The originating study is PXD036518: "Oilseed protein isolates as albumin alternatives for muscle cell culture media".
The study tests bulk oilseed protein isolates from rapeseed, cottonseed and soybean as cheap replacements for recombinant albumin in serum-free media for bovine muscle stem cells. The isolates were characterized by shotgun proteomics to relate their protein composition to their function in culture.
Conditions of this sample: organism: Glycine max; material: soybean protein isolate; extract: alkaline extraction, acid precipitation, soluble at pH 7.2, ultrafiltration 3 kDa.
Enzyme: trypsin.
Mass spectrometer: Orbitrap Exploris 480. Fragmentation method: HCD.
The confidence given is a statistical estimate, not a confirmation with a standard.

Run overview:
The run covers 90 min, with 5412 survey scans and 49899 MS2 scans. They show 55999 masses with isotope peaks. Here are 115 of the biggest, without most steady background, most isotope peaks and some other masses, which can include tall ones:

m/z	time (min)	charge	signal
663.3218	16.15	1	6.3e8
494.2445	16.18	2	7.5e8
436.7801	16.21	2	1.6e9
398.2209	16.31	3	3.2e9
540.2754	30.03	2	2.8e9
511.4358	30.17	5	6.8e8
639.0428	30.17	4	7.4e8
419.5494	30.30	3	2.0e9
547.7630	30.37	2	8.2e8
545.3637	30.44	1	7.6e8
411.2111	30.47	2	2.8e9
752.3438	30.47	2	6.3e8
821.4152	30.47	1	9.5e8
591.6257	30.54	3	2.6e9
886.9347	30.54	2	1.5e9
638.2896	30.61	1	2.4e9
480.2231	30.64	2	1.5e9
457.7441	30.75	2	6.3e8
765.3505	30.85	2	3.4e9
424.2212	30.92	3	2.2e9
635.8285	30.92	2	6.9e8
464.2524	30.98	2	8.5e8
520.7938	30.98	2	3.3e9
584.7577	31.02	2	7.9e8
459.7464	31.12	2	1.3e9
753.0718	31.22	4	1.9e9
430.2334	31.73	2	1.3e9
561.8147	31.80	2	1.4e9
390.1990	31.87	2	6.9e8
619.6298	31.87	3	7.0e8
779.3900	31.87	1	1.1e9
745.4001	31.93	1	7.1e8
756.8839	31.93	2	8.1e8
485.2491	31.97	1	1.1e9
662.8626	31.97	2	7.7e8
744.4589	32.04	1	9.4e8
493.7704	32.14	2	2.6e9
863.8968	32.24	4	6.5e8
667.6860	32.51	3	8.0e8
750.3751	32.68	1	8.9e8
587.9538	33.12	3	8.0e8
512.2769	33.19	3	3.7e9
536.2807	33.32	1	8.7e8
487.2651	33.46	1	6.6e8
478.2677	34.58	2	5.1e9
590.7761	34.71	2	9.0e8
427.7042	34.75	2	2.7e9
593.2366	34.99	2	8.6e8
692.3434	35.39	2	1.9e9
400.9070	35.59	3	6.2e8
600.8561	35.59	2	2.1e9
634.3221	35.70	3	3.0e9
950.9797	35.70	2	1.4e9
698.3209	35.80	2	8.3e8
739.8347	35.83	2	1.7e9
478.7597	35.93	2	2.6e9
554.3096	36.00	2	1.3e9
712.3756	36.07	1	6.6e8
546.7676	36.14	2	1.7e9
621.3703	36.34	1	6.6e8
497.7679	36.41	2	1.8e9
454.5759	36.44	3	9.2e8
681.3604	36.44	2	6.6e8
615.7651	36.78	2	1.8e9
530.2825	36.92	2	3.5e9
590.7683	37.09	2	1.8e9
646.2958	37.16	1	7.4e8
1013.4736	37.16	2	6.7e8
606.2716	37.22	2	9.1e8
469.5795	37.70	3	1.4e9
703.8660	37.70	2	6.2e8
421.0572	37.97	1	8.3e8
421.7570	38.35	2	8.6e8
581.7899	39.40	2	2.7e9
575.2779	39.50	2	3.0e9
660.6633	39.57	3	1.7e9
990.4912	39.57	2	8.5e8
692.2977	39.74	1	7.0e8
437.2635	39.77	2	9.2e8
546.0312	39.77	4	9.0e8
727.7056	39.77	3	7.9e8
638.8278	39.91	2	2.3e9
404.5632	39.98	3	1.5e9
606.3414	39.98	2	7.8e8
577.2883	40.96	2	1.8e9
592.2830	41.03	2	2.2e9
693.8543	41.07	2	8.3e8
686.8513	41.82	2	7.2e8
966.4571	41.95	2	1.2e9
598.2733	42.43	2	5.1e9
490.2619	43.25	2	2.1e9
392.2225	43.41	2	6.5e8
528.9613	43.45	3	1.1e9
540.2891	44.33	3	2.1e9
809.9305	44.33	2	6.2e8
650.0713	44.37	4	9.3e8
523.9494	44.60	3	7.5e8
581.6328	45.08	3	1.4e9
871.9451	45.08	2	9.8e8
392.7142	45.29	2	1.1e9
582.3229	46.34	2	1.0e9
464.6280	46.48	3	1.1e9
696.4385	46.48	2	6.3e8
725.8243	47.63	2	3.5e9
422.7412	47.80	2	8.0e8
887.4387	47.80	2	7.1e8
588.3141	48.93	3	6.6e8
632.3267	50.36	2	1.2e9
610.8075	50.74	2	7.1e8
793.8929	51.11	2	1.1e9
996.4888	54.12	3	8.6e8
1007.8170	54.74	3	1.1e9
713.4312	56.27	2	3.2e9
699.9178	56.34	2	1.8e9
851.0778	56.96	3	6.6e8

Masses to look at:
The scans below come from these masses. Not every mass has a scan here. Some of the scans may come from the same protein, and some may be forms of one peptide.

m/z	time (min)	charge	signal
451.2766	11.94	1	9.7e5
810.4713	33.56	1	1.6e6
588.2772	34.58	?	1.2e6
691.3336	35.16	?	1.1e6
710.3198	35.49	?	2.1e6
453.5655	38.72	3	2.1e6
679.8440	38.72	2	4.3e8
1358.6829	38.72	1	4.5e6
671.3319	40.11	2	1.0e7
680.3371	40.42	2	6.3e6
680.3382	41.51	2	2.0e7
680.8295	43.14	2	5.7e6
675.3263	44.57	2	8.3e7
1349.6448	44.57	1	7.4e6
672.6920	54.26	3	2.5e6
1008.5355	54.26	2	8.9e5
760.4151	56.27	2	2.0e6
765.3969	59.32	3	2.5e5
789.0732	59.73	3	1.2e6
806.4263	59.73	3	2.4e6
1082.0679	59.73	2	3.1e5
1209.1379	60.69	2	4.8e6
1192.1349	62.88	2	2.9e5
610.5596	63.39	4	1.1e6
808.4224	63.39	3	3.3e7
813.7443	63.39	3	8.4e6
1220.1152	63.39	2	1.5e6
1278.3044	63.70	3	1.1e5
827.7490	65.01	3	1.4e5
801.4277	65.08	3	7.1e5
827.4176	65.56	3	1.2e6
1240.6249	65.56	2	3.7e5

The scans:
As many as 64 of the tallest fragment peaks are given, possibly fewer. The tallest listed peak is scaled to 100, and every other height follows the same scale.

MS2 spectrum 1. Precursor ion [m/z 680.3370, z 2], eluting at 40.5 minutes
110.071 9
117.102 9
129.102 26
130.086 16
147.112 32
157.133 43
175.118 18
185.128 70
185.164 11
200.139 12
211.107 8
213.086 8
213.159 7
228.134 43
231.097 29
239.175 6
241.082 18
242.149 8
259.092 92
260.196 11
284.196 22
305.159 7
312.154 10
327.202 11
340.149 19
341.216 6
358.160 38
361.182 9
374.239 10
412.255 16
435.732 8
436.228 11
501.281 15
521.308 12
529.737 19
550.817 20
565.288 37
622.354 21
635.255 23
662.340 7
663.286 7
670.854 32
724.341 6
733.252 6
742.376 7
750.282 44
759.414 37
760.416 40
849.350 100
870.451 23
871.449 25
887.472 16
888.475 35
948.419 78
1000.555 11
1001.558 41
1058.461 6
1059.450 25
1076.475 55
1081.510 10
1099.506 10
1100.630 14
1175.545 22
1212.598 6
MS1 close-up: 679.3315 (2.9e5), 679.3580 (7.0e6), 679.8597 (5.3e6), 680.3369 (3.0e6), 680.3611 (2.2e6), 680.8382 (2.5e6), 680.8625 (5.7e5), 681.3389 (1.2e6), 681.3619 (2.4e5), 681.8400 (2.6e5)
Putative peptide: ALVQVVN(deam)C(cam)NGER
Reliability: 0.80
Also possible: ALVQVVNC(cam)N(deam)GER 0.15
Protein: Glycinin G2 (GY2, P04405) (or a close relative)
Interpreted peaks for the leading candidate: 157.133 [a2], 175.118 [y1], 185.128 [b2], 284.196 [b3], 327.202 [int. VQV], 341.216 [int. LVQ], 361.182 [y3], 412.255 [b4], 529.737 [y9-H2O^2], 635.255 [y5], 733.252 [y6-NH3], 750.282 [y6], 849.350 [y7], 948.419 [y8], 1058.461 [y9-H2O], 1059.450 [y9-NH3], 1076.475 [y9], 1175.545 [y10]

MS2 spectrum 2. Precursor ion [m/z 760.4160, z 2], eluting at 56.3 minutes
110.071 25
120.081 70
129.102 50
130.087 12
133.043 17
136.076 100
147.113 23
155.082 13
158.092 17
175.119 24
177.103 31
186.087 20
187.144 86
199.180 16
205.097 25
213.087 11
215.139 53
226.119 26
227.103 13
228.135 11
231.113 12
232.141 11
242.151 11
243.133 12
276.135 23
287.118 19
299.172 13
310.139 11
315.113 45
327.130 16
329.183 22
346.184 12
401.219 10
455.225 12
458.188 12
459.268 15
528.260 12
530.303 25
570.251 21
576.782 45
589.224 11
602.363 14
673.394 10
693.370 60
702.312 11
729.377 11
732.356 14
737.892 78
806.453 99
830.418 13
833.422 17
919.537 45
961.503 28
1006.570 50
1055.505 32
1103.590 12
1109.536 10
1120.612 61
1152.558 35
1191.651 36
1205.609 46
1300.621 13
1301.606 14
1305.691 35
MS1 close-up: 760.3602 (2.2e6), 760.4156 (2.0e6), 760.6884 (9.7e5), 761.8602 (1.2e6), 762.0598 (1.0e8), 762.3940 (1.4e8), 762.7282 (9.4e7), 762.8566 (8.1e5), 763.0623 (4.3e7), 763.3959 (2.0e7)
Putative peptide: TLNANSIIYALNGR
Reliability: 0.99
Protein: Glycinin G2 (GY2, P04405)
Interpreted peaks: 136.076 [immonium Y], 158.092 [y1-NH3], 175.119 [y1], 186.087 [int. NA], 187.144 [a2], 215.139 [b2], 228.135 [int. LN], 232.141 [y2], 299.172 [int. LNA], 329.183 [b3], 346.184 [y3], 459.268 [y4], 530.303 [y5], 693.370 [y6], 806.453 [y7], 919.537 [y8], 1006.570 [y9], 1103.590 [y10-NH3], 1120.612 [y10], 1191.651 [y11], 1305.691 [y12]

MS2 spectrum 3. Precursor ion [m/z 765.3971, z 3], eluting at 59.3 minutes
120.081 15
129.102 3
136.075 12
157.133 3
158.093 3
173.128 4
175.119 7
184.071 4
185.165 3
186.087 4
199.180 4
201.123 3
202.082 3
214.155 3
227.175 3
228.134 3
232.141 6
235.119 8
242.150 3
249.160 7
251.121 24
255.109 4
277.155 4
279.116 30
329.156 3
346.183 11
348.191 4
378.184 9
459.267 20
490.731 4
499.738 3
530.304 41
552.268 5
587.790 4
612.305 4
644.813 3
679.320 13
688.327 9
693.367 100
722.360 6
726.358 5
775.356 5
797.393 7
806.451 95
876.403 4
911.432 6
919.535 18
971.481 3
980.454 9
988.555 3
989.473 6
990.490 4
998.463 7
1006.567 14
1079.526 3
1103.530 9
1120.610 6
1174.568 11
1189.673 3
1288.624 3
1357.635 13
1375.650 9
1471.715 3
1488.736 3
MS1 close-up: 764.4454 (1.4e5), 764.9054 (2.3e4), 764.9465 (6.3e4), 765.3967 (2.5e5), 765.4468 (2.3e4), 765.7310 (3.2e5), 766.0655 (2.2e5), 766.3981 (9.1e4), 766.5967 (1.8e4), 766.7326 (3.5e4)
Against scan 2, this peptide measures about 774.35 Da heavier. Shared peaks include that scan's y3, y4, y5, y6, y7, y8, y9 and y10. Moved by the same mass: scan 2's b3 to 1103.530 (b9 here).
Putative peptide: MFVPHYTLNANSIIYALNGR
Reliability: 0.99
Protein: Glycinin G2 (GY2, P04405)
Interpreted peaks: 120.081 [immonium F], 136.075 [immonium Y], 158.093 [y1-NH3], 173.128 [int. SI-CO], 175.119 [y1], 184.071 [int. NS-H2O], 186.087 [int. NA], 199.180 [int. II-CO], 201.123 [int. SI], 202.082 [int. NS], 227.175 [int. II], 228.134 [int. LN], 232.141 [y2], 235.119 [int. PH], 249.160 [int. IY-CO], 251.121 [a2], 277.155 [int. IY], 279.116 [b2], 329.156 [y3-NH3], 346.183 [y3], 348.191 [int. IYA], 378.184 [b3], 459.267 [y4], 530.304 [y5], 552.268 [b9^2], 587.790 [b10^2], 644.813 [b11^2], 679.320 [b12-H2O^2], 688.327 [b12^2], 693.367 [y6], 726.358 [int. PHYTLN], 775.356 [b6], 806.451 [y7], 876.403 [b7], 919.535 [y8], 971.481 [b8-H2O], 988.555 [y9-H2O], 1006.567 [y9], 1103.530 [b9], 1120.610 [y10], 1174.568 [b10], 1288.624 [b11], 1357.635 [b12-H2O], 1375.650 [b12], 1471.715 [b13-NH3], 1488.736 [b13]

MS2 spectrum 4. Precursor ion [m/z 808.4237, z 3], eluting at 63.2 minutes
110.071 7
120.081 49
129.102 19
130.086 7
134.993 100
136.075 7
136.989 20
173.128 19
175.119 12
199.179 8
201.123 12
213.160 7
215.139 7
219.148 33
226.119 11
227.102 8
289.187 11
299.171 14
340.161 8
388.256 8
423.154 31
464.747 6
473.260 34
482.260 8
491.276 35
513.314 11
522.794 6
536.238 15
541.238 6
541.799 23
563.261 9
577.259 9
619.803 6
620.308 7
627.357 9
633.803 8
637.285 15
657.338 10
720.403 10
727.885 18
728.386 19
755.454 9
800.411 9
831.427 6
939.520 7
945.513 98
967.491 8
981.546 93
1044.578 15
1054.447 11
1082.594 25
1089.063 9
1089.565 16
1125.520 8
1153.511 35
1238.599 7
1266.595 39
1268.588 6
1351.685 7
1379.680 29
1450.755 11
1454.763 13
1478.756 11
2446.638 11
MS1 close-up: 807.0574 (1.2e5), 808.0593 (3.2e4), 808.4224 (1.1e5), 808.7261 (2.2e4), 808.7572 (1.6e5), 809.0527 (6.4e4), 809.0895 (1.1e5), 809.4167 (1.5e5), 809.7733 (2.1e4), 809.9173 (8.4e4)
Putative peptide: VFDGELQEGGVLIVPQNFAVAAK with a sodium ion in place of a proton (+21.982 Da) (unlocalised)
Reliability: 0.40
Protein: Glycinin G2 (GY2, P04405), if the peptide is right
Interpreted peaks: 120.081 [immonium F], 129.102 [y1-H2O], 130.086 [y1-NH3], 201.123 [y2-NH3], 219.148 [a2], 289.187 [y3], 340.161 [int. PQN], 388.256 [y4], 464.747 [y9-NH3^2], 473.260 [y9^2], 522.794 [y10^2], 657.338 [int. PQNFAV], 720.403 [y7], 945.513 [y9], 1044.578 [y10], 1054.447 [b10], 1089.063 [y21^2], 1089.565 [y21^2 iso1], 1125.520 [a11], 1153.511 [b11], 1238.599 [a12], 1266.595 [b12], 1351.685 [a13], 1379.680 [b13], 1450.755 [a14], 1478.756 [b14]

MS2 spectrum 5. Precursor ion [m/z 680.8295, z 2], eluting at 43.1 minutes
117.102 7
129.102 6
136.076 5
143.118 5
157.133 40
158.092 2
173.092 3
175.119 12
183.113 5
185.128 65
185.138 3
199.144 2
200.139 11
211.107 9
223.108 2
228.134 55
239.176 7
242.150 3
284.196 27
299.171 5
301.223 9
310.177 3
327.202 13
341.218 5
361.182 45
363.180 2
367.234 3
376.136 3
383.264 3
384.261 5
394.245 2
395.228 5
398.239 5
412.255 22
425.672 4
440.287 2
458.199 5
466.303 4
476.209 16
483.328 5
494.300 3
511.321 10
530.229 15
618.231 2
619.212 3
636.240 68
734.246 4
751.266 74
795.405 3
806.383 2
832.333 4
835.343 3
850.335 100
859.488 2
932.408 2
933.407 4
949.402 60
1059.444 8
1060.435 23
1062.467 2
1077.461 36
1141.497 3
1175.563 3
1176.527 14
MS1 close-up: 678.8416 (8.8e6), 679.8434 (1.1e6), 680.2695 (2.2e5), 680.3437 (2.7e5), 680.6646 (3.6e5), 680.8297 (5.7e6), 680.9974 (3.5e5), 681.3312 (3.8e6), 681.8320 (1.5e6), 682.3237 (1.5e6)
Putative peptide: ALVQVVN(deam)C(cam)N(deam)GER
Reliability: 0.99
Protein: Glycinin G2 (GY2, P04405) (or a close relative)
Interpreted peaks: 157.133 [a2], 158.092 [y1-NH3], 175.119 [y1], 185.128 [b2], 199.144 [int. VV], 200.139 [int. VQ-CO], 228.134 [int. VQ], 284.196 [b3], 327.202 [int. VQV], 341.218 [int. LVQ], 361.182 [y3], 376.136 [y6^2], 384.261 [a4], 394.245 [b4-H2O], 395.228 [b4-NH3], 412.255 [b4], 425.672 [y7^2], 440.287 [int. LVQV], 458.199 [y4-H2O], 476.209 [y4], 483.328 [a5], 494.300 [b5-NH3], 511.321 [b5], 530.229 [y9-H2O^2], 618.231 [y5-H2O], 619.212 [y5-NH3], 636.240 [y5], 734.246 [y6-NH3], 751.266 [y6], 850.335 [y7], 949.402 [y8], 1059.444 [y9-H2O], 1060.435 [y9-NH3], 1077.461 [y9], 1176.527 [y10]

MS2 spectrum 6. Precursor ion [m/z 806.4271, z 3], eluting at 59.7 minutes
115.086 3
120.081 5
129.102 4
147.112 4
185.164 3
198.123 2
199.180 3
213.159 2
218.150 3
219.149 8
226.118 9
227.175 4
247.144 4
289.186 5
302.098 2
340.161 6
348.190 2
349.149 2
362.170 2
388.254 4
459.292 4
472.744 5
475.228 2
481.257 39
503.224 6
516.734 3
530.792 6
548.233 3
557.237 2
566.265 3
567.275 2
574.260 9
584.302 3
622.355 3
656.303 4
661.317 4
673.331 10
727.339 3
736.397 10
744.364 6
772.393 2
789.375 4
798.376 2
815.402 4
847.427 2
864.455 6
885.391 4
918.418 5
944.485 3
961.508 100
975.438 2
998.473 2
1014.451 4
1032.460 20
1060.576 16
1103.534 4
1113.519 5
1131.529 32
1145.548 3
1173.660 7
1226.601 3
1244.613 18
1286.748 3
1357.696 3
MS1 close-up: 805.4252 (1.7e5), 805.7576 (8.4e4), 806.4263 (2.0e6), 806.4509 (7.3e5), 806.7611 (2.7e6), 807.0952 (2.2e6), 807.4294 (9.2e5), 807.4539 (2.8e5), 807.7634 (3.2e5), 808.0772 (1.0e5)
Putative peptide: unknown

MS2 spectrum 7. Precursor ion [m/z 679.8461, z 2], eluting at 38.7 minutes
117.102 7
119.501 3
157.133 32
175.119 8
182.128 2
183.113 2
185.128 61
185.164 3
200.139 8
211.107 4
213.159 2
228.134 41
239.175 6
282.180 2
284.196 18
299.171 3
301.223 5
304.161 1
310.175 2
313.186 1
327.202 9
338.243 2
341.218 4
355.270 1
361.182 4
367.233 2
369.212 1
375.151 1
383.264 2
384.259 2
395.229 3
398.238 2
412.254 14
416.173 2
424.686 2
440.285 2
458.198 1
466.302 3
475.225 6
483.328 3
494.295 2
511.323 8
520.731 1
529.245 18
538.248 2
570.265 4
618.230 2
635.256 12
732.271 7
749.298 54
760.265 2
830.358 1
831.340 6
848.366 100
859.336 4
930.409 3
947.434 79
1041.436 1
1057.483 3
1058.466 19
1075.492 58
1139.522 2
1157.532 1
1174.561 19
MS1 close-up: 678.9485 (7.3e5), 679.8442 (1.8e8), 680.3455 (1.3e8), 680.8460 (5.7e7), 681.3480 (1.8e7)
Compared with scan 5, the neutral mass is about 1.97 Da lighter. Shared peaks include that scan's b2, b3, b4, b5, y1 and y3. Shifted by that mass, divided by the ion's charge: that scan's y6 to 749.298, y6^2 to 375.151, y7 to 848.366, y7^2 to 424.686, y8 to 947.434.
Putative peptide: ALVQVVNC(cam)NGER
Reliability: 0.99
Protein: Glycinin G2 (GY2, P04405) (or a close relative)
Interpreted peaks: 157.133 [a2], 175.119 [y1], 185.128 [b2], 185.164 [int. LV-CO], 200.139 [int. VQ-CO], 213.159 [int. LV], 228.134 [int. VQ], 284.196 [b3], 304.161 [y2], 313.186 [int. VVN], 327.202 [int. VQV], 341.218 [int. LVQ], 361.182 [y3], 375.151 [y6^2], 384.259 [a4], 395.229 [b4-NH3], 412.254 [b4], 416.173 [y7-NH3^2], 424.686 [y7^2], 440.285 [int. LVQV], 458.198 [y4-NH3], 475.225 [y4], 483.328 [a5], 494.295 [b5-NH3], 511.323 [b5], 529.245 [y9-H2O^2], 538.248 [y9^2], 618.230 [y5-NH3], 635.256 [y5], 732.271 [y6-NH3], 749.298 [y6], 830.358 [y7-H2O], 831.340 [y7-NH3], 848.366 [y7], 930.409 [y8-NH3], 947.434 [y8], 1057.483 [y9-H2O], 1058.466 [y9-NH3], 1075.492 [y9], 1157.532 [y10-NH3], 1174.561 [y10]

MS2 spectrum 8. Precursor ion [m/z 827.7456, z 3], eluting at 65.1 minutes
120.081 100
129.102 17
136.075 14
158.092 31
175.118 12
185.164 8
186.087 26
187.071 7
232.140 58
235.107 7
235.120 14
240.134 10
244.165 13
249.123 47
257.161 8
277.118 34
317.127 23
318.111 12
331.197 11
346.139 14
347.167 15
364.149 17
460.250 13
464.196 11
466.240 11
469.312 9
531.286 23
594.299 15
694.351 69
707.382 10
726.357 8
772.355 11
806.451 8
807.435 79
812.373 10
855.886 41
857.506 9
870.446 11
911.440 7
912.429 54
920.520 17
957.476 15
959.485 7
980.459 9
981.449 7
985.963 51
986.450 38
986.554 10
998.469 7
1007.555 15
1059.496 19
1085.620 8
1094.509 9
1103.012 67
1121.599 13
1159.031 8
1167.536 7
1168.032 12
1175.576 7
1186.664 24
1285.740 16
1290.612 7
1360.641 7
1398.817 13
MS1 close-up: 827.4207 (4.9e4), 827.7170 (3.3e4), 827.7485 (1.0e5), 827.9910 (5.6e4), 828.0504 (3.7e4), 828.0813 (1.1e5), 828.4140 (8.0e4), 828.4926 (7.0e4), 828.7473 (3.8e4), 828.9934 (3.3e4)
Putative peptide: NAMFVPHYTLN(deam)ANSIIYALN(deam)GR
Reliability: 0.70
Also possible: N(deam)AMFVPHYTLNANSIIYALN(deam)GR 0.15
Protein: Glycinin G2 (GY2, P04405)
Interpreted peaks for the leading candidate: 120.081 [immonium F], 136.075 [immonium Y], 158.092 [a2], 175.118 [y1], 186.087 [b2], 187.071 [int. N(deam)A], 232.140 [y2], 235.107 [int. YA], 235.120 [int. PH], 317.127 [b3], 347.167 [y3], 460.250 [y4], 464.196 [b4], 531.286 [y5], 694.351 [y6], 772.355 [b14-H2O^2], 807.435 [y7], 920.520 [y8], 1007.555 [y9], 1121.599 [y10], 1175.576 [y21-NH3^2], 1360.641 [b12]

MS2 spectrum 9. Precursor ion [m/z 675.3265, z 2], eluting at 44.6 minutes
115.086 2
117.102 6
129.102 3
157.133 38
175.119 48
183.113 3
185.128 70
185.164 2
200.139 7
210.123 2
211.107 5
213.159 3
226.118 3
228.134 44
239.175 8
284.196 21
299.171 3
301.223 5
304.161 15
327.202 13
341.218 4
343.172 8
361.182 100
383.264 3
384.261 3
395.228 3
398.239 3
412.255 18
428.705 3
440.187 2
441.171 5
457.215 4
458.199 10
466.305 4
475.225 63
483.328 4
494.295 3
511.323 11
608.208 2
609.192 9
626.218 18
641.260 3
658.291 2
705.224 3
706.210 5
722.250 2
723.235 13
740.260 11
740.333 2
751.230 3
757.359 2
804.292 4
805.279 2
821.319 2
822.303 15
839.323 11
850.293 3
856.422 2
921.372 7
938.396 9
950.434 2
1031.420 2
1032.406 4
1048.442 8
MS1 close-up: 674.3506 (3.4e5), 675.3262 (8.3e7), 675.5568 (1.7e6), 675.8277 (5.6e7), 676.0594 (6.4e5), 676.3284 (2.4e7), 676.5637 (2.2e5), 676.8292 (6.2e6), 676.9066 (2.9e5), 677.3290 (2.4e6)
Against scan 7, the neutral mass is about 9.04 Da lighter. Shared peaks include that scan's b2, b3, b4, b5, y1, y2, y3 and y4. Moved by the same mass: that scan's y5 to 626.218, y6 to 740.260, y7 to 839.323, y8 to 938.396.
Putative peptide: ALVQVVNC(triox)NGER
Reliability: 0.90
Protein: Glycinin G2 (GY2, P04405) (or a close relative)
Interpreted peaks: 157.133 [a2], 175.119 [y1], 185.128 [b2], 185.164 [int. LV-CO], 200.139 [int. VQ-CO], 213.159 [int. LV], 228.134 [int. VQ], 284.196 [b3], 304.161 [y2], 327.202 [int. VQV], 341.218 [int. LVQ], 343.172 [y3-H2O], 361.182 [y3], 384.261 [a4], 395.228 [b4-NH3], 412.255 [b4], 457.215 [y4-H2O], 458.199 [y4-NH3], 475.225 [y4], 483.328 [a5], 494.295 [b5-NH3], 511.323 [b5], 608.208 [y5-H2O], 609.192 [y5-NH3], 626.218 [y5], 722.250 [y6-H2O], 723.235 [y6-NH3], 740.260 [y6], 821.319 [y7-H2O], 822.303 [y7-NH3], 839.323 [y7], 921.372 [y8-NH3], 938.396 [y8], 1048.442 [y9-H2O]

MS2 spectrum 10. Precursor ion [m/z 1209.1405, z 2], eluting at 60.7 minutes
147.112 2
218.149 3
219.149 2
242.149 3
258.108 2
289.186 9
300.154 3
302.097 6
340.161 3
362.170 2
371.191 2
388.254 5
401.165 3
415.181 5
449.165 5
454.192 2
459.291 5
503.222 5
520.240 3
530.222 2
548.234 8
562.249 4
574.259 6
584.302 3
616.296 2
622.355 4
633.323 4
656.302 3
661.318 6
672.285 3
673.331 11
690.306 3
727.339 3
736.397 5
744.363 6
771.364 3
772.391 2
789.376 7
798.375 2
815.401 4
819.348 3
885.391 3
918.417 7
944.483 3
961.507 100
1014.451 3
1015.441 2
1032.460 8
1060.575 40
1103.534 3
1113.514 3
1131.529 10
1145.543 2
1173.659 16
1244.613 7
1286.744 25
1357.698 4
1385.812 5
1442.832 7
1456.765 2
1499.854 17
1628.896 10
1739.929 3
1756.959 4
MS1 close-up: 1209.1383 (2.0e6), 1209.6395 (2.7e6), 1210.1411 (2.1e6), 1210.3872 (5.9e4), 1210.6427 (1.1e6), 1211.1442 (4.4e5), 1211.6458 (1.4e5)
Putative peptide: unidentified

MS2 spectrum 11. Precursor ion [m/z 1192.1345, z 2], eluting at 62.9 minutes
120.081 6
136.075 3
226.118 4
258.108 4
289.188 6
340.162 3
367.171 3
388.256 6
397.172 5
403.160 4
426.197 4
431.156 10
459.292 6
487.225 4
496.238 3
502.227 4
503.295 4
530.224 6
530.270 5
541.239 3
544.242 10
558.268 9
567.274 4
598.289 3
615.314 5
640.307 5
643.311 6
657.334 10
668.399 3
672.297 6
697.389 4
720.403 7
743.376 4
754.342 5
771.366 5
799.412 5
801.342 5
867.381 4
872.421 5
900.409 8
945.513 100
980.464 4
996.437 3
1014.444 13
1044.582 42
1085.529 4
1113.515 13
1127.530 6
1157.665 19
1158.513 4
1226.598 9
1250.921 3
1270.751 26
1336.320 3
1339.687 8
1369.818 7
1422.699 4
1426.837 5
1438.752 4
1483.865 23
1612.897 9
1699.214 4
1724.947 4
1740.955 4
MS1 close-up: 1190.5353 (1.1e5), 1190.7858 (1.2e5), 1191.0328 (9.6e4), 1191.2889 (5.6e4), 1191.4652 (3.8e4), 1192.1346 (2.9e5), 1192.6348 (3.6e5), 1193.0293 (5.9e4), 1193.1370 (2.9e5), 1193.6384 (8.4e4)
Putative peptide: VFD(-h2o)GELQEGGVLIVPQNFAVAAK
Reliability: 0.45
Also possible: VFDGE(-h2o)LQEGGVLIVPQNFAVAAK 0.40
Protein: Glycinin G2 (GY2, P04405)
Interpreted peaks for the leading candidate: 120.081 [immonium F], 226.118 [int. PQ], 258.108 [int. QE], 289.188 [y3], 340.162 [int. PQN], 388.256 [y4], 397.172 [int. D(-h2o)GEL], 431.156 [int. FD(-h2o)GE], 459.292 [y5], 487.225 [int. PQNF], 502.227 [a5], 530.224 [b5], 558.268 [int. PQNFA], 615.314 [a6], 643.311 [b6], 657.334 [int. PQNFAV], 720.403 [y7], 754.342 [b7-NH3], 771.366 [b7], 900.409 [b8], 945.513 [y9], 996.437 [b10-H2O], 1014.444 [b10], 1044.582 [y10], 1085.529 [a11], 1113.515 [b11], 1157.665 [y11], 1226.598 [b12], 1270.751 [y12], 1339.687 [b13], 1369.818 [y13], 1426.837 [y14], 1438.752 [b14], 1483.865 [y15], 1612.897 [y16], 1740.955 [y17]

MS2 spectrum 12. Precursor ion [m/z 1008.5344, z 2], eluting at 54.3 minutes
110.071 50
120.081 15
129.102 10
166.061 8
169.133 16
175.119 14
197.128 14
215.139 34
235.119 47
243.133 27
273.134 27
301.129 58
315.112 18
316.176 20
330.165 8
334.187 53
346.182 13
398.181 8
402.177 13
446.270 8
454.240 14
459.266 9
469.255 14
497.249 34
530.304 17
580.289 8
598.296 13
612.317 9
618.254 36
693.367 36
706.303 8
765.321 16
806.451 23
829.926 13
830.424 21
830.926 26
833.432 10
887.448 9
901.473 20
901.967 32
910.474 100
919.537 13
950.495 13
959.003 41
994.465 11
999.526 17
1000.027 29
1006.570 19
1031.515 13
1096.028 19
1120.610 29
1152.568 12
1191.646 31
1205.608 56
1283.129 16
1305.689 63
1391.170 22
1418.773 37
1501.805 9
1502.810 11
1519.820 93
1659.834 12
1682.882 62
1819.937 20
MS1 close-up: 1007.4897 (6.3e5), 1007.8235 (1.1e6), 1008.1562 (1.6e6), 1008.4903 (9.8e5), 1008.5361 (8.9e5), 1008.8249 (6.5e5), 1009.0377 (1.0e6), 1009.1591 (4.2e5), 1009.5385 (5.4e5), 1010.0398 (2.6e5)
Against scan 3, this peptide measures about 278.12 Da lighter. Recurring here: scan 3's y3, y4, y5, y6, y7, y8, y9 and y10. Moved by the same mass: scan 3's b6 to 497.249 (b4 here), b7 to 598.296 (b5 here).
Putative peptide: VPHYTLNANSIIYALNGR
Reliability: 0.99
Protein: Glycinin G2 (GY2, P04405)
Interpreted peaks: 110.071 [immonium H], 169.133 [a2], 175.119 [y1], 197.128 [b2], 215.139 [int. TL], 235.119 [int. PH], 273.134 [int. HY-CO], 301.129 [int. HY], 316.176 [b3-H2O], 334.187 [b3], 346.182 [y3], 398.181 [int. PHY], 402.177 [int. HYT], 459.266 [y4], 469.255 [a4], 497.249 [b4], 530.304 [y5], 580.289 [b5-H2O], 598.296 [b5], 612.317 [int. PHYTL], 693.367 [y6], 806.451 [y7], 833.432 [y15-NH3^2], 901.473 [y16-H2O^2], 901.967 [y16-NH3^2], 910.474 [y16^2], 919.537 [y8], 950.495 [y17-NH3^2], 959.003 [y17^2], 999.526 [precursor-H2O^2], 1000.027 [precursor-NH3^2], 1006.570 [y9], 1120.610 [y10], 1191.646 [y11], 1305.689 [y12], 1418.773 [y13], 1501.805 [y14-H2O], 1502.810 [y14-H2O iso1], 1519.820 [y14], 1682.882 [y15], 1819.937 [y16]

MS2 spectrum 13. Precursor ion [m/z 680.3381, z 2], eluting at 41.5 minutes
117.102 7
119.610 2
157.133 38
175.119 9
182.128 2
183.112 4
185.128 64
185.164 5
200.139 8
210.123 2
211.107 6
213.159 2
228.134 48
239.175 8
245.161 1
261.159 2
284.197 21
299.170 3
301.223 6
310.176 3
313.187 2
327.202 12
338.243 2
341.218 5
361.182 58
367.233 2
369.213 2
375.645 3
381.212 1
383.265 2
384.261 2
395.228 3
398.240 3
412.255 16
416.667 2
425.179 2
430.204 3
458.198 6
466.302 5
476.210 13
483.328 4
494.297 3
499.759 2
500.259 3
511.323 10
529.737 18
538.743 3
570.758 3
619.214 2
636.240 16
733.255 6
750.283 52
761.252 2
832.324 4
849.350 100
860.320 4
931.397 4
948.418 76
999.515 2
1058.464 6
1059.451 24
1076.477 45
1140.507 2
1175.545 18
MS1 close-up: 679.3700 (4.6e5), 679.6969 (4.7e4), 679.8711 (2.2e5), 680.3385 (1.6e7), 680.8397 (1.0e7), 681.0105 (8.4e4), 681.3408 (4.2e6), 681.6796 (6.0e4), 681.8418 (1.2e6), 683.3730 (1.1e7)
Compared with scan 5, the neutral mass is about 0.98 Da lighter. The peaks in common include that scan's b2, b3, b4, b5, y1, y3, y4 and y5. Shifted by that mass, divided by the ion's charge: scan 5's y6 to 750.283, y6^2 to 375.645, y7 to 849.350, y7^2 to 425.179, y8 to 948.418.
Putative peptide: ALVQVVNC(cam)N(deam)GER
Reliability: 0.99
Protein: Glycinin G2 (GY2, P04405) (or a close relative)
Interpreted peaks: 157.133 [a2], 175.119 [y1], 185.128 [b2], 185.164 [int. LV-CO], 200.139 [int. VQ-CO], 213.159 [int. LV], 228.134 [int. VQ], 284.197 [b3], 313.187 [int. VVN], 327.202 [int. VQV], 341.218 [int. LVQ], 361.182 [y3], 375.645 [y6^2], 384.261 [a4], 395.228 [b4-NH3], 412.255 [b4], 416.667 [y7-NH3^2], 425.179 [y7^2], 458.198 [y4-H2O], 476.210 [y4], 483.328 [a5], 494.297 [b5-NH3], 511.323 [b5], 529.737 [y9-H2O^2], 538.743 [y9^2], 619.214 [y5-NH3], 636.240 [y5], 733.255 [y6-NH3], 750.283 [y6], 832.324 [y7-NH3], 849.350 [y7], 931.397 [y8-NH3], 948.418 [y8], 1058.464 [y9-H2O], 1059.451 [y9-NH3], 1076.477 [y9], 1175.545 [y10]

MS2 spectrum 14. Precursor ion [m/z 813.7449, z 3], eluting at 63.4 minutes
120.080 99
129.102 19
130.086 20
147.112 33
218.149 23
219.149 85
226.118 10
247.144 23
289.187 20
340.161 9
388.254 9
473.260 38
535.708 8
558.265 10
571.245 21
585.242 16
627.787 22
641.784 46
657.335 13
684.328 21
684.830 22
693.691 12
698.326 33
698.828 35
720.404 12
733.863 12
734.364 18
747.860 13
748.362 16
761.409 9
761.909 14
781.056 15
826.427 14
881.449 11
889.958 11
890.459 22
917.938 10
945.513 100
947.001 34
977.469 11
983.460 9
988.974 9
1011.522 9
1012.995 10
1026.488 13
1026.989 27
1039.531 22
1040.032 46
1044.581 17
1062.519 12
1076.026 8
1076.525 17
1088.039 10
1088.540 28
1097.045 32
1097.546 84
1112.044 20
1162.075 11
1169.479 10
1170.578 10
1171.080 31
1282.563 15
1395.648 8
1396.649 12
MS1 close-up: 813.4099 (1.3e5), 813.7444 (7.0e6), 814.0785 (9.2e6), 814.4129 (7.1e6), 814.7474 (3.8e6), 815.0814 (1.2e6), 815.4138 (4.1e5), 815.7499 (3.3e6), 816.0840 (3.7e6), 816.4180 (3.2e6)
Putative peptide: VFDGELQEGGVLIVPQNFAVAAK with a calcium ion in place of two protons (+37.947 Da); the site is not settled
Reliability: 0.90
Protein: Glycinin G2 (GY2, P04405)
Interpreted peaks: 120.080 [immonium F], 129.102 [y1-H2O], 130.086 [y1-NH3], 147.112 [y1], 218.149 [y2], 219.149 [a2], 226.118 [int. PQ], 247.144 [b2], 289.187 [y3], 340.161 [int. PQN], 388.254 [y4], 473.260 [y9^2], 558.265 [int. PQNFA], 657.335 [int. PQNFAV], 720.404 [y7], 881.449 [y17-NH3^2], 889.958 [y17^2], 890.459 [y17^2 iso1], 945.513 [y9], 1039.531 [y20^2], 1040.032 [y20^2 iso1], 1044.581 [y10], 1088.039 [y21-H2O^2], 1088.540 [y21-NH3^2], 1097.045 [y21^2], 1162.075 [y22-NH3^2], 1169.479 [b11], 1170.578 [y22^2], 1282.563 [b12], 1395.648 [b13], 1396.649 [b13 iso1]

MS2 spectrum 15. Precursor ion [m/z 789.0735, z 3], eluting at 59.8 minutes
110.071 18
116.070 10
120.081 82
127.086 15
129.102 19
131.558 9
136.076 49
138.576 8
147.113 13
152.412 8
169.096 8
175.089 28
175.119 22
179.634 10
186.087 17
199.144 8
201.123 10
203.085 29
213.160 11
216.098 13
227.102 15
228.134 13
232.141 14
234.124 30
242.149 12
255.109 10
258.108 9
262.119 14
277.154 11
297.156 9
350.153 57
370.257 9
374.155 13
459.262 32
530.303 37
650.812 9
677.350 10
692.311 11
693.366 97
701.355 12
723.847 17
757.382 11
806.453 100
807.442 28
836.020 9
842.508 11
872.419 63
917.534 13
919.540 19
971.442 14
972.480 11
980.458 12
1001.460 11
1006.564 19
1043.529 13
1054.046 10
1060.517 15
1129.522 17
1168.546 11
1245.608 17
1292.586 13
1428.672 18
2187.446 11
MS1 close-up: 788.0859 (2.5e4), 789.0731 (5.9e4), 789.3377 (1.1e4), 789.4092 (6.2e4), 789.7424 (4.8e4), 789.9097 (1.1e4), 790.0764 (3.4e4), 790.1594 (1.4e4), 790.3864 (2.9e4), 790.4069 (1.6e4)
Against scan 3, the neutral mass is about 71.03 Da heavier. The peaks in common include that scan's y1, y2, y4, y5, y6, y7, y8 and y9. Shifted by that mass, divided by the ion's charge: that scan's b2 to 350.153 (b3 here), b10 to 1245.608 (b11 here), b12^2 to 723.847 (b13^2 here).
Putative peptide: AMFVPHYTLNANSIIYALNGR
Reliability: 0.99
Protein: Glycinin G2 (GY2, P04405)
Interpreted peaks: 110.071 [immonium H], 120.081 [immonium F], 136.076 [immonium Y], 175.089 [a2], 175.119 [y1], 186.087 [int. NA], 201.123 [int. SI], 203.085 [b2], 228.134 [int. LN], 232.141 [y2], 277.154 [int. IY], 350.153 [b3], 459.262 [y4], 530.303 [y5], 693.366 [y6], 723.847 [b13^2], 806.453 [y7], 919.540 [y8], 1006.564 [y9], 1060.517 [b9], 1245.608 [b11], 1428.672 [b13-H2O]

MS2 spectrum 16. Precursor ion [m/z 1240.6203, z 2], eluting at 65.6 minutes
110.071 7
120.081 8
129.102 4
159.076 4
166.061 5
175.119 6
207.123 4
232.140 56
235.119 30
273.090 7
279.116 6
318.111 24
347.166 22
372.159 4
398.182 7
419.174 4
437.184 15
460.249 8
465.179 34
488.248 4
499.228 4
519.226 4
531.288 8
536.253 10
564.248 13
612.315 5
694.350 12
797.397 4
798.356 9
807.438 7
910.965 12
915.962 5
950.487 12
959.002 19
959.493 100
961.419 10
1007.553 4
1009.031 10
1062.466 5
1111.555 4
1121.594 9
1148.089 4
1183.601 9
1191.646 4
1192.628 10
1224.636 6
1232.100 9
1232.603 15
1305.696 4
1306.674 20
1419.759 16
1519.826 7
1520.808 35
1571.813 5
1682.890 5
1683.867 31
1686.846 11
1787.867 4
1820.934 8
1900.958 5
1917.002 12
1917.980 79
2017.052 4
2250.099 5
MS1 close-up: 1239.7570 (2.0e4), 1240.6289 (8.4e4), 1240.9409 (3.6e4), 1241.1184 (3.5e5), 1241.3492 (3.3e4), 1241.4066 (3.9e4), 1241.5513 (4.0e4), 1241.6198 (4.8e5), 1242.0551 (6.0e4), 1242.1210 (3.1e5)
Against scan 15, this peptide measures about 115.03 Da heavier. Recurring here: that scan's y1 and y2. Shifted by that mass: scan 15's y9 to 1121.594 (y10 here).
Putative peptide: NAMFVPHYTLNANSIIYALN(deam)GR
Reliability: 0.99
Protein: Glycinin G2 (GY2, P04405)
Interpreted peaks: 110.071 [immonium H], 120.081 [immonium F], 175.119 [y1], 207.123 [int. PH-CO], 232.140 [y2], 235.119 [int. PH], 279.116 [int. MF], 347.166 [y3], 398.182 [int. PHY], 460.249 [y4], 499.228 [int. PHYT], 531.288 [y5], 612.315 [int. PHYTL], 694.350 [y6], 807.438 [y7], 910.965 [y16^2], 950.487 [y17-H2O^2], 959.493 [y17^2], 1007.553 [y9], 1009.031 [y18^2], 1121.594 [y10], 1148.089 [y20^2], 1183.601 [y21^2], 1192.628 [y11], 1232.100 [precursor-NH3^2], 1232.603 [precursor-NH3^2 iso1], 1306.674 [y12], 1419.759 [y13], 1520.808 [y14], 1683.867 [y15], 1820.934 [y16], 1900.958 [y17-NH3], 1917.980 [y17], 2017.052 [y18]

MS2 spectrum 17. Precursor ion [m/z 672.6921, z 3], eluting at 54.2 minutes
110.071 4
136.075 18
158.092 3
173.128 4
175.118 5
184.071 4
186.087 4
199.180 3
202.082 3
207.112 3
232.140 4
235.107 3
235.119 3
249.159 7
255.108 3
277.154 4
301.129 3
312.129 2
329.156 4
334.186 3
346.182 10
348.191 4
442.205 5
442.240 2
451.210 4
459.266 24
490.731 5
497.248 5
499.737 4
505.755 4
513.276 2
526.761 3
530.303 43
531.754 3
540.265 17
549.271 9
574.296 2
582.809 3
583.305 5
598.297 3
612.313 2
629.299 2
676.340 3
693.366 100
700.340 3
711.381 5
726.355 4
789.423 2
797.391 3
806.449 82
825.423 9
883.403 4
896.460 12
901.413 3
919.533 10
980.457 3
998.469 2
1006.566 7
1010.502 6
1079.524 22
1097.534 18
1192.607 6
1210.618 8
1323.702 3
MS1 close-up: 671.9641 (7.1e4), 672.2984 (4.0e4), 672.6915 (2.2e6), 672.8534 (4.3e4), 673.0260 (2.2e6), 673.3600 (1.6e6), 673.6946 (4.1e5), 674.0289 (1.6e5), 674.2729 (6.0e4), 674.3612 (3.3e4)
Same neutral mass as scan 12, at another charge and at about the same time. The peaks in common include scan 12's y1, y3, y4, y5, y6, y7, y8 and y9.
Putative peptide: VPHYTLNANSIIYALNGR
Reliability: 0.99
Protein: Glycinin G2 (GY2, P04405)
Interpreted peaks: 110.071 [immonium H], 136.075 [immonium Y], 158.092 [y1-NH3], 175.118 [y1], 184.071 [int. NS-H2O], 186.087 [int. NA], 202.082 [int. NS], 207.112 [int. YA-CO], 232.140 [y2], 235.107 [int. YA], 235.119 [int. PH], 249.159 [int. IY-CO], 277.154 [int. IY], 301.129 [int. HY], 329.156 [y3-NH3], 334.186 [b3], 346.182 [y3], 348.191 [int. IYA], 442.240 [y4-NH3], 459.266 [y4], 497.248 [b4], 505.755 [b9^2], 513.276 [y5-NH3], 530.303 [y5], 540.265 [b10-H2O^2], 549.271 [b10^2], 598.297 [b5], 612.313 [int. PHYTL], 676.340 [y6-NH3], 693.366 [y6], 711.381 [b6], 726.355 [int. PHYTLN], 789.423 [y7-NH3], 806.449 [y7], 825.423 [b7], 896.460 [b8], 919.533 [y8], 1006.566 [y9], 1010.502 [b9], 1079.524 [b10-H2O], 1097.534 [b10], 1192.607 [b11-H2O], 1210.618 [b11], 1323.702 [b12]

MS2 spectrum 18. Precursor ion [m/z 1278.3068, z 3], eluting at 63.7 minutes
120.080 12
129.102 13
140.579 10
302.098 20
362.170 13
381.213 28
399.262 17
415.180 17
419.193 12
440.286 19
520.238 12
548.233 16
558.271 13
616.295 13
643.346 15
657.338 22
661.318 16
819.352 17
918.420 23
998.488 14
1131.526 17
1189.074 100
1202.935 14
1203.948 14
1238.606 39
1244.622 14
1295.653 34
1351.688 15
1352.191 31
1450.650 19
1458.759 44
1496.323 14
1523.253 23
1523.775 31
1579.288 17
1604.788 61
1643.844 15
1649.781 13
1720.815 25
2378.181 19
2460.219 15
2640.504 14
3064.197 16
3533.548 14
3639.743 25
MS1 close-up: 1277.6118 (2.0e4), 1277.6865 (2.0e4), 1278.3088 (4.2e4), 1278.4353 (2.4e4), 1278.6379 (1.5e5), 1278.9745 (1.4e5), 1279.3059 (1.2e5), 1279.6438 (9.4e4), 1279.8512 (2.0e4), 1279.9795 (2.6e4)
Putative peptide: VFDGELQEGGVLIVPQNFAVAAKSQSDNFEYVSFK
Reliability: 0.90
Protein: Glycinin G2 (GY2, P04405)
Interpreted peaks: 120.080 [immonium F], 129.102 [y1-H2O], 302.098 [int. DGE], 362.170 [b3], 381.213 [y3], 415.180 [int. DGEL], 419.193 [b4], 520.238 [a5], 548.233 [b5], 643.346 [y5], 657.338 [int. PQNFAV], 661.318 [b6], 918.420 [b8], 1131.526 [b11], 1189.074 [y21^2], 1238.606 [y22^2], 1244.622 [b12], 1351.688 [y24^2], 1352.191 [y24^2 iso1], 1450.650 [y12], 1649.781 [y14], 1720.815 [y15]

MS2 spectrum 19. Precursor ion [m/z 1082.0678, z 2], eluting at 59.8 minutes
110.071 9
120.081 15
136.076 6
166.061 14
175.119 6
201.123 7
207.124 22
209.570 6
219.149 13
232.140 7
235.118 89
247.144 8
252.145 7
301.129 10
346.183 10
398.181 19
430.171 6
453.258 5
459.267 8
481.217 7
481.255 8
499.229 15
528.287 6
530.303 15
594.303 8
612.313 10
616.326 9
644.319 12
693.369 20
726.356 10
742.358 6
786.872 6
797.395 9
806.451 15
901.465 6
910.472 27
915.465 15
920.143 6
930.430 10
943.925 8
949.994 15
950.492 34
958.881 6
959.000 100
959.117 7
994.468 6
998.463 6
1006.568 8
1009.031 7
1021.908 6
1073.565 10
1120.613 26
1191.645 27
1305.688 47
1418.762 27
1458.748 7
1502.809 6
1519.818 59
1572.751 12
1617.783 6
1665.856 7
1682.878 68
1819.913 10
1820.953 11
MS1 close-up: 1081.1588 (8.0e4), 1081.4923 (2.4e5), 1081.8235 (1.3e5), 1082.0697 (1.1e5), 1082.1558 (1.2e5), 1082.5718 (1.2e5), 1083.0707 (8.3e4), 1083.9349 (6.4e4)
Compared with scan 3, this peptide measures about 131.05 Da lighter. Shared peaks include scan 3's y2, y3, y4, y5, y6, y7, y9 and y10. Moved by the same mass: scan 3's b6 to 644.319 (b5 here).
Putative peptide: FVPHYTLNANSIIYALNGR
Reliability: 0.99
Protein: Glycinin G2 (GY2, P04405)
Interpreted peaks: 110.071 [immonium H], 120.081 [immonium F], 136.076 [immonium Y], 175.119 [y1], 201.123 [int. SI], 207.124 [int. PH-CO], 219.149 [a2], 232.140 [y2], 235.118 [int. PH], 247.144 [b2], 301.129 [int. HY], 346.183 [y3], 398.181 [int. PHY], 453.258 [a4], 459.267 [y4], 481.255 [b4], 499.229 [int. PHYT], 530.303 [y5], 612.313 [int. PHYTL], 616.326 [a5], 644.319 [b5], 693.369 [y6], 726.356 [int. PHYTLN], 806.451 [y7], 901.465 [y16-H2O^2], 910.472 [y16^2], 949.994 [y17-H2O^2], 950.492 [y17-NH3^2], 959.000 [y17^2], 1006.568 [y9], 1073.565 [precursor-NH3^2], 1120.613 [y10], 1191.645 [y11], 1305.688 [y12], 1418.762 [y13], 1519.818 [y14], 1665.856 [y15-NH3], 1682.878 [y15]

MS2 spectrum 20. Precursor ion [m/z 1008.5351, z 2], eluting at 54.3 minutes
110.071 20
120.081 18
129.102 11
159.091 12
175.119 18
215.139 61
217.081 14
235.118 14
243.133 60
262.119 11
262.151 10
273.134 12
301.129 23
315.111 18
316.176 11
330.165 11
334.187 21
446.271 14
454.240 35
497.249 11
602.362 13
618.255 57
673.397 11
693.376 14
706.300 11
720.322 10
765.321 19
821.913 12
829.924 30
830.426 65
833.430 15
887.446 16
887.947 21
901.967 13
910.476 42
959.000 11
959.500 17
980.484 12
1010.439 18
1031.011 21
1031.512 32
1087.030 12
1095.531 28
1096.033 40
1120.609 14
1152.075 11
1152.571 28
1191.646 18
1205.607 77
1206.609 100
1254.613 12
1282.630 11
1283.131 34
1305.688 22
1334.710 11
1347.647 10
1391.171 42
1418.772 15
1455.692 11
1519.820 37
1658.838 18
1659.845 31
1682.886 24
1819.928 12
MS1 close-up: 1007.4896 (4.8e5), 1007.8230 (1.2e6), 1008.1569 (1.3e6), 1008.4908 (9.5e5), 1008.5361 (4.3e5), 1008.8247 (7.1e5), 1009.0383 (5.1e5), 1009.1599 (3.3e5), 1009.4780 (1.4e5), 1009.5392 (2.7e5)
Same neutral mass as scan 17, in a different charge state and at about the same time. Shared peaks include that scan's b3, b4 and y1.
Putative peptide: VPHYTLNANSIIYALNGR
Reliability: 0.99
Protein: Glycinin G2 (GY2, P04405)
Interpreted peaks: 110.071 [immonium H], 175.119 [y1], 316.176 [b3-H2O], 334.187 [b3], 497.249 [b4], 833.430 [y15-NH3^2], 901.967 [y16-NH3^2], 910.476 [y16^2], 959.000 [y17^2], 959.500 [y17^2 iso1], 1120.609 [y10], 1191.646 [y11], 1305.688 [y12], 1418.772 [y13], 1519.820 [y14], 1682.886 [y15], 1819.928 [y16]

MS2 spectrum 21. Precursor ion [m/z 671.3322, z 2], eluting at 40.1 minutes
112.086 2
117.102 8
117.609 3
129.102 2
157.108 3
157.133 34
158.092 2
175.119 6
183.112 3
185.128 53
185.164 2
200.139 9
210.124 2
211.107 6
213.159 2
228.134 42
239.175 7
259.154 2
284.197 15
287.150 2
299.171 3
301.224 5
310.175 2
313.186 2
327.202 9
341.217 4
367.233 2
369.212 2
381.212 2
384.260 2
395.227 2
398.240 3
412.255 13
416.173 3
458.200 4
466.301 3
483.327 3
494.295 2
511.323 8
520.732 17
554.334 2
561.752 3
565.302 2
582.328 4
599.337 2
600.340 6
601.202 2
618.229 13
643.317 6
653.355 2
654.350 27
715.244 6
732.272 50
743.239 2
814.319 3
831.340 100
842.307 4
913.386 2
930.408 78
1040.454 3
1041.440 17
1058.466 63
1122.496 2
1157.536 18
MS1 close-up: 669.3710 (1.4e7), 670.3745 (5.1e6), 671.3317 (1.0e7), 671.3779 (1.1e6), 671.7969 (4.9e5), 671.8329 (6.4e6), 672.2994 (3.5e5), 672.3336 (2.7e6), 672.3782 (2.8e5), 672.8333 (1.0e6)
Against scan 7, this peptide measures about 17.03 Da lighter. Recurring here: that scan's b2, b3, b4, b5 and y1. Moved by the same mass, divided by the ion's charge: that scan's y4 to 458.200, y5 to 618.229, y6 to 732.272, y7 to 831.340, y7^2 to 416.173.
Putative peptide: ALVQVVNC(cam)N(-nh3)GER
Reliability: 0.70
Protein: Glycinin G2 (GY2, P04405) (or a close relative), if the peptide is right
Interpreted peaks: 112.086 [immonium R-NH3], 157.108 [y1-H2O], 157.133 [a2], 158.092 [y1-NH3], 175.119 [y1], 185.128 [b2], 185.164 [int. LV-CO], 200.139 [int. VQ-CO], 213.159 [int. LV], 228.134 [int. VQ], 284.197 [b3], 313.186 [int. VVN], 327.202 [int. VQV], 341.217 [int. LVQ], 384.260 [a4], 395.227 [b4-NH3], 412.255 [b4], 416.173 [y7^2], 458.200 [y4], 483.327 [a5], 494.295 [b5-NH3], 511.323 [b5], 520.732 [y9-H2O^2], 601.202 [y5-NH3], 618.229 [y5], 715.244 [y6-NH3], 732.272 [y6], 814.319 [y7-NH3], 831.340 [y7], 913.386 [y8-NH3], 930.408 [y8], 1040.454 [y9-H2O], 1041.440 [y9-NH3], 1058.466 [y9], 1157.536 [y10]

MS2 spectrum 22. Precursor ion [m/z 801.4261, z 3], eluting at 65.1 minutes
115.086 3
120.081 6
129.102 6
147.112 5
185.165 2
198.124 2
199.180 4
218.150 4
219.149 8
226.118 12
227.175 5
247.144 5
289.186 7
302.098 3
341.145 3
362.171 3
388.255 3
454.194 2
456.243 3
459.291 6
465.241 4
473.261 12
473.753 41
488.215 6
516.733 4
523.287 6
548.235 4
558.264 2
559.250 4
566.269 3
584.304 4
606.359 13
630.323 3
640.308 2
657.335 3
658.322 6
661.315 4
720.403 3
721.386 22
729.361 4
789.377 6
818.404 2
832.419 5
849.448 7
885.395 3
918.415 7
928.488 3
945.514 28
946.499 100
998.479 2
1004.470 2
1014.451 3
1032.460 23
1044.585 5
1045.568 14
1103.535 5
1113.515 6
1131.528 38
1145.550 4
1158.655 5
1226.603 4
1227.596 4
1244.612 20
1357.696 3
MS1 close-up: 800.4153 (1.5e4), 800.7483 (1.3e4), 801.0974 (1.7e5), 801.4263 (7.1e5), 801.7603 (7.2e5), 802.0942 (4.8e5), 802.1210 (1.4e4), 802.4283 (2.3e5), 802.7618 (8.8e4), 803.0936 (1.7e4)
Against scan 14, this peptide measures about 36.96 Da lighter. Recurring here: scan 14's b2, y1, y2, y3 and y4.
Putative peptide: VFDGELQEGGVLIVPQN(deam)FAVAAK
Reliability: 0.95
Protein: Glycinin G2 (GY2, P04405)
Interpreted peaks: 120.081 [immonium F], 129.102 [y1-H2O], 147.112 [y1], 198.124 [int. PQ-CO], 199.180 [int. LI-CO], 218.150 [y2], 219.149 [a2], 226.118 [int. PQ], 227.175 [int. LI], 247.144 [b2], 289.186 [y3], 302.098 [int. DGE], 341.145 [int. PQN(deam)], 362.171 [b3], 388.255 [y4], 459.291 [y5], 465.241 [y9-NH3^2], 473.753 [y9^2], 488.215 [int. PQN(deam)F], 523.287 [y10^2], 548.235 [b5], 559.250 [int. PQN(deam)FA], 606.359 [y6], 658.322 [int. PQN(deam)FAV], 661.315 [b6], 721.386 [y7], 789.377 [b7], 832.419 [y8-NH3], 849.448 [y8], 918.415 [b8], 946.499 [y9], 1004.470 [a10], 1014.451 [b10-H2O], 1032.460 [b10], 1045.568 [y10], 1103.535 [a11], 1113.515 [b11-H2O], 1131.528 [b11], 1158.655 [y11], 1226.603 [b12-H2O], 1227.596 [b12-NH3], 1244.612 [b12], 1357.696 [b13]

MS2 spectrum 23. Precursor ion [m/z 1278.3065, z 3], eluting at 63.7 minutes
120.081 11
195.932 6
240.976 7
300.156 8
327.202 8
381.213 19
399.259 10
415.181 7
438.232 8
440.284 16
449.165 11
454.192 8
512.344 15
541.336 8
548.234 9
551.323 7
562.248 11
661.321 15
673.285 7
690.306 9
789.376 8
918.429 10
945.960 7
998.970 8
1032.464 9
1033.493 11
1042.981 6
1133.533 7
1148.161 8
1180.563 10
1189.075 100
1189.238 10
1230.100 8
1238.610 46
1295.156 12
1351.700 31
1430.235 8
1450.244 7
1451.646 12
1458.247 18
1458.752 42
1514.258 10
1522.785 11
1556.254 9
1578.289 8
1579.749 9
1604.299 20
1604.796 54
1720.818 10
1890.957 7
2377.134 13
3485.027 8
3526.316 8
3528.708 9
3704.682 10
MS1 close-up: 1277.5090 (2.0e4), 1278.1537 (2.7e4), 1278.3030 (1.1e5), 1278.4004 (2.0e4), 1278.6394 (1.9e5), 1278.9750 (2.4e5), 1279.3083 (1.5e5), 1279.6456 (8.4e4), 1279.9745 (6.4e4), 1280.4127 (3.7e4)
Same precursor as scan 18 and at about the same time. Recurring here: that scan's b5, b6, b8, y3, y15, y21^2, y22^2 and y24^2.
Putative peptide: VFDGELQEGGVLIVPQNFAVAAKSQSDNFEYVSFK
Reliability: 0.90
Protein: Glycinin G2 (GY2, P04405)
Interpreted peaks: 120.081 [immonium F], 300.156 [int. GEL], 327.202 [int. GGVL], 381.213 [y3], 415.181 [int. DGEL], 449.165 [int. FDGE], 548.234 [b5], 661.321 [b6], 789.376 [b7], 918.429 [b8], 945.960 [y17^2], 1032.464 [b10], 1033.493 [y8], 1180.563 [y21-NH3^2], 1189.075 [y21^2], 1230.100 [y22-NH3^2], 1238.610 [y22^2], 1295.156 [y23^2], 1351.700 [y24^2], 1458.247 [y27^2], 1458.752 [y27^2 iso1], 1514.258 [y28-NH3^2], 1522.785 [y28^2], 1578.289 [y29-NH3^2], 1720.818 [y15], 2377.134 [y21]

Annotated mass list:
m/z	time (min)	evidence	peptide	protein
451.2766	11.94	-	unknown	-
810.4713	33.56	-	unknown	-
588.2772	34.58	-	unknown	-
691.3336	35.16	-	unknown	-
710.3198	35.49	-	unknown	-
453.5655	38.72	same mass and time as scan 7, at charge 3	ALVQVVNC(cam)NGER	GY2 (or a close relative)
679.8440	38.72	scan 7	ALVQVVNC(cam)NGER	GY2 (or a close relative)
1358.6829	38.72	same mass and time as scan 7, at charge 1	ALVQVVNC(cam)NGER	GY2 (or a close relative)
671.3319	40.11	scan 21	ALVQVVNC(cam)N(-nh3)GER (uncertain)	GY2 (or a close relative), if the peptide is right
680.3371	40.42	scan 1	ALVQVVN(deam)C(cam)NGER (site uncertain)	GY2 (or a close relative)
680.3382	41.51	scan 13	ALVQVVNC(cam)N(deam)GER	GY2 (or a close relative)
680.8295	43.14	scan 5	ALVQVVN(deam)C(cam)N(deam)GER	GY2 (or a close relative)
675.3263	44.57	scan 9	ALVQVVNC(triox)NGER	GY2 (or a close relative)
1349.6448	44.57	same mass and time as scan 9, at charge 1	ALVQVVNC(triox)NGER	GY2 (or a close relative)
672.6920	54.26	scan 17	VPHYTLNANSIIYALNGR	GY2
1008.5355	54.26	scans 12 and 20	VPHYTLNANSIIYALNGR	GY2
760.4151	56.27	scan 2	TLNANSIIYALNGR	GY2
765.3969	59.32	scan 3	MFVPHYTLNANSIIYALNGR	GY2
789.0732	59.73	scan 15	AMFVPHYTLNANSIIYALNGR	GY2
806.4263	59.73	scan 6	unknown	-
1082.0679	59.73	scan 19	FVPHYTLNANSIIYALNGR	GY2
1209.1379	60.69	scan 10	unknown	-
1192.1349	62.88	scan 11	VFD(-h2o)GELQEGGVLIVPQNFAVAAK (site uncertain)	GY2
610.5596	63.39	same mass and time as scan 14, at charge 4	VFDGELQEGGVLIVPQNFAVAAK + a calcium ion in place of two protons (+37.947 Da) (site open)	GY2
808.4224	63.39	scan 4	VFDGELQEGGVLIVPQNFAVAAK plus a sodium ion in place of a proton (+21.982 Da), site not determined (only a guess)	GY2, if the peptide is right
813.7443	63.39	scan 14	VFDGELQEGGVLIVPQNFAVAAK with a calcium ion in place of two protons (+37.947 Da) (unlocalised)	GY2
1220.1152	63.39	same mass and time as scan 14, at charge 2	VFDGELQEGGVLIVPQNFAVAAK and a calcium ion in place of two protons (+37.947 Da), position not fixed by the fragments	GY2
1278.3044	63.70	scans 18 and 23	VFDGELQEGGVLIVPQNFAVAAKSQSDNFEYVSFK	GY2
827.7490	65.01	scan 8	NAMFVPHYTLN(deam)ANSIIYALN(deam)GR (site uncertain)	GY2
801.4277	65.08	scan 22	VFDGELQEGGVLIVPQN(deam)FAVAAK	GY2
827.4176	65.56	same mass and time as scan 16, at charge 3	NAMFVPHYTLNANSIIYALN(deam)GR	GY2
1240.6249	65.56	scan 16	NAMFVPHYTLNANSIIYALN(deam)GR	GY2

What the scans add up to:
- Scans 1, 2, 3, 5, 7, 8, 9, 11, 12, 13, 14, 15, 16, 17, 18, 19, 20, 22 and 23: 9 peptides of Glycinin G2 (GY2, P04405). These scans cover residues 357-425 of its 485 residues. 1 of the peptides could also come from a close relative. Scans 4 and 21 may belong here too.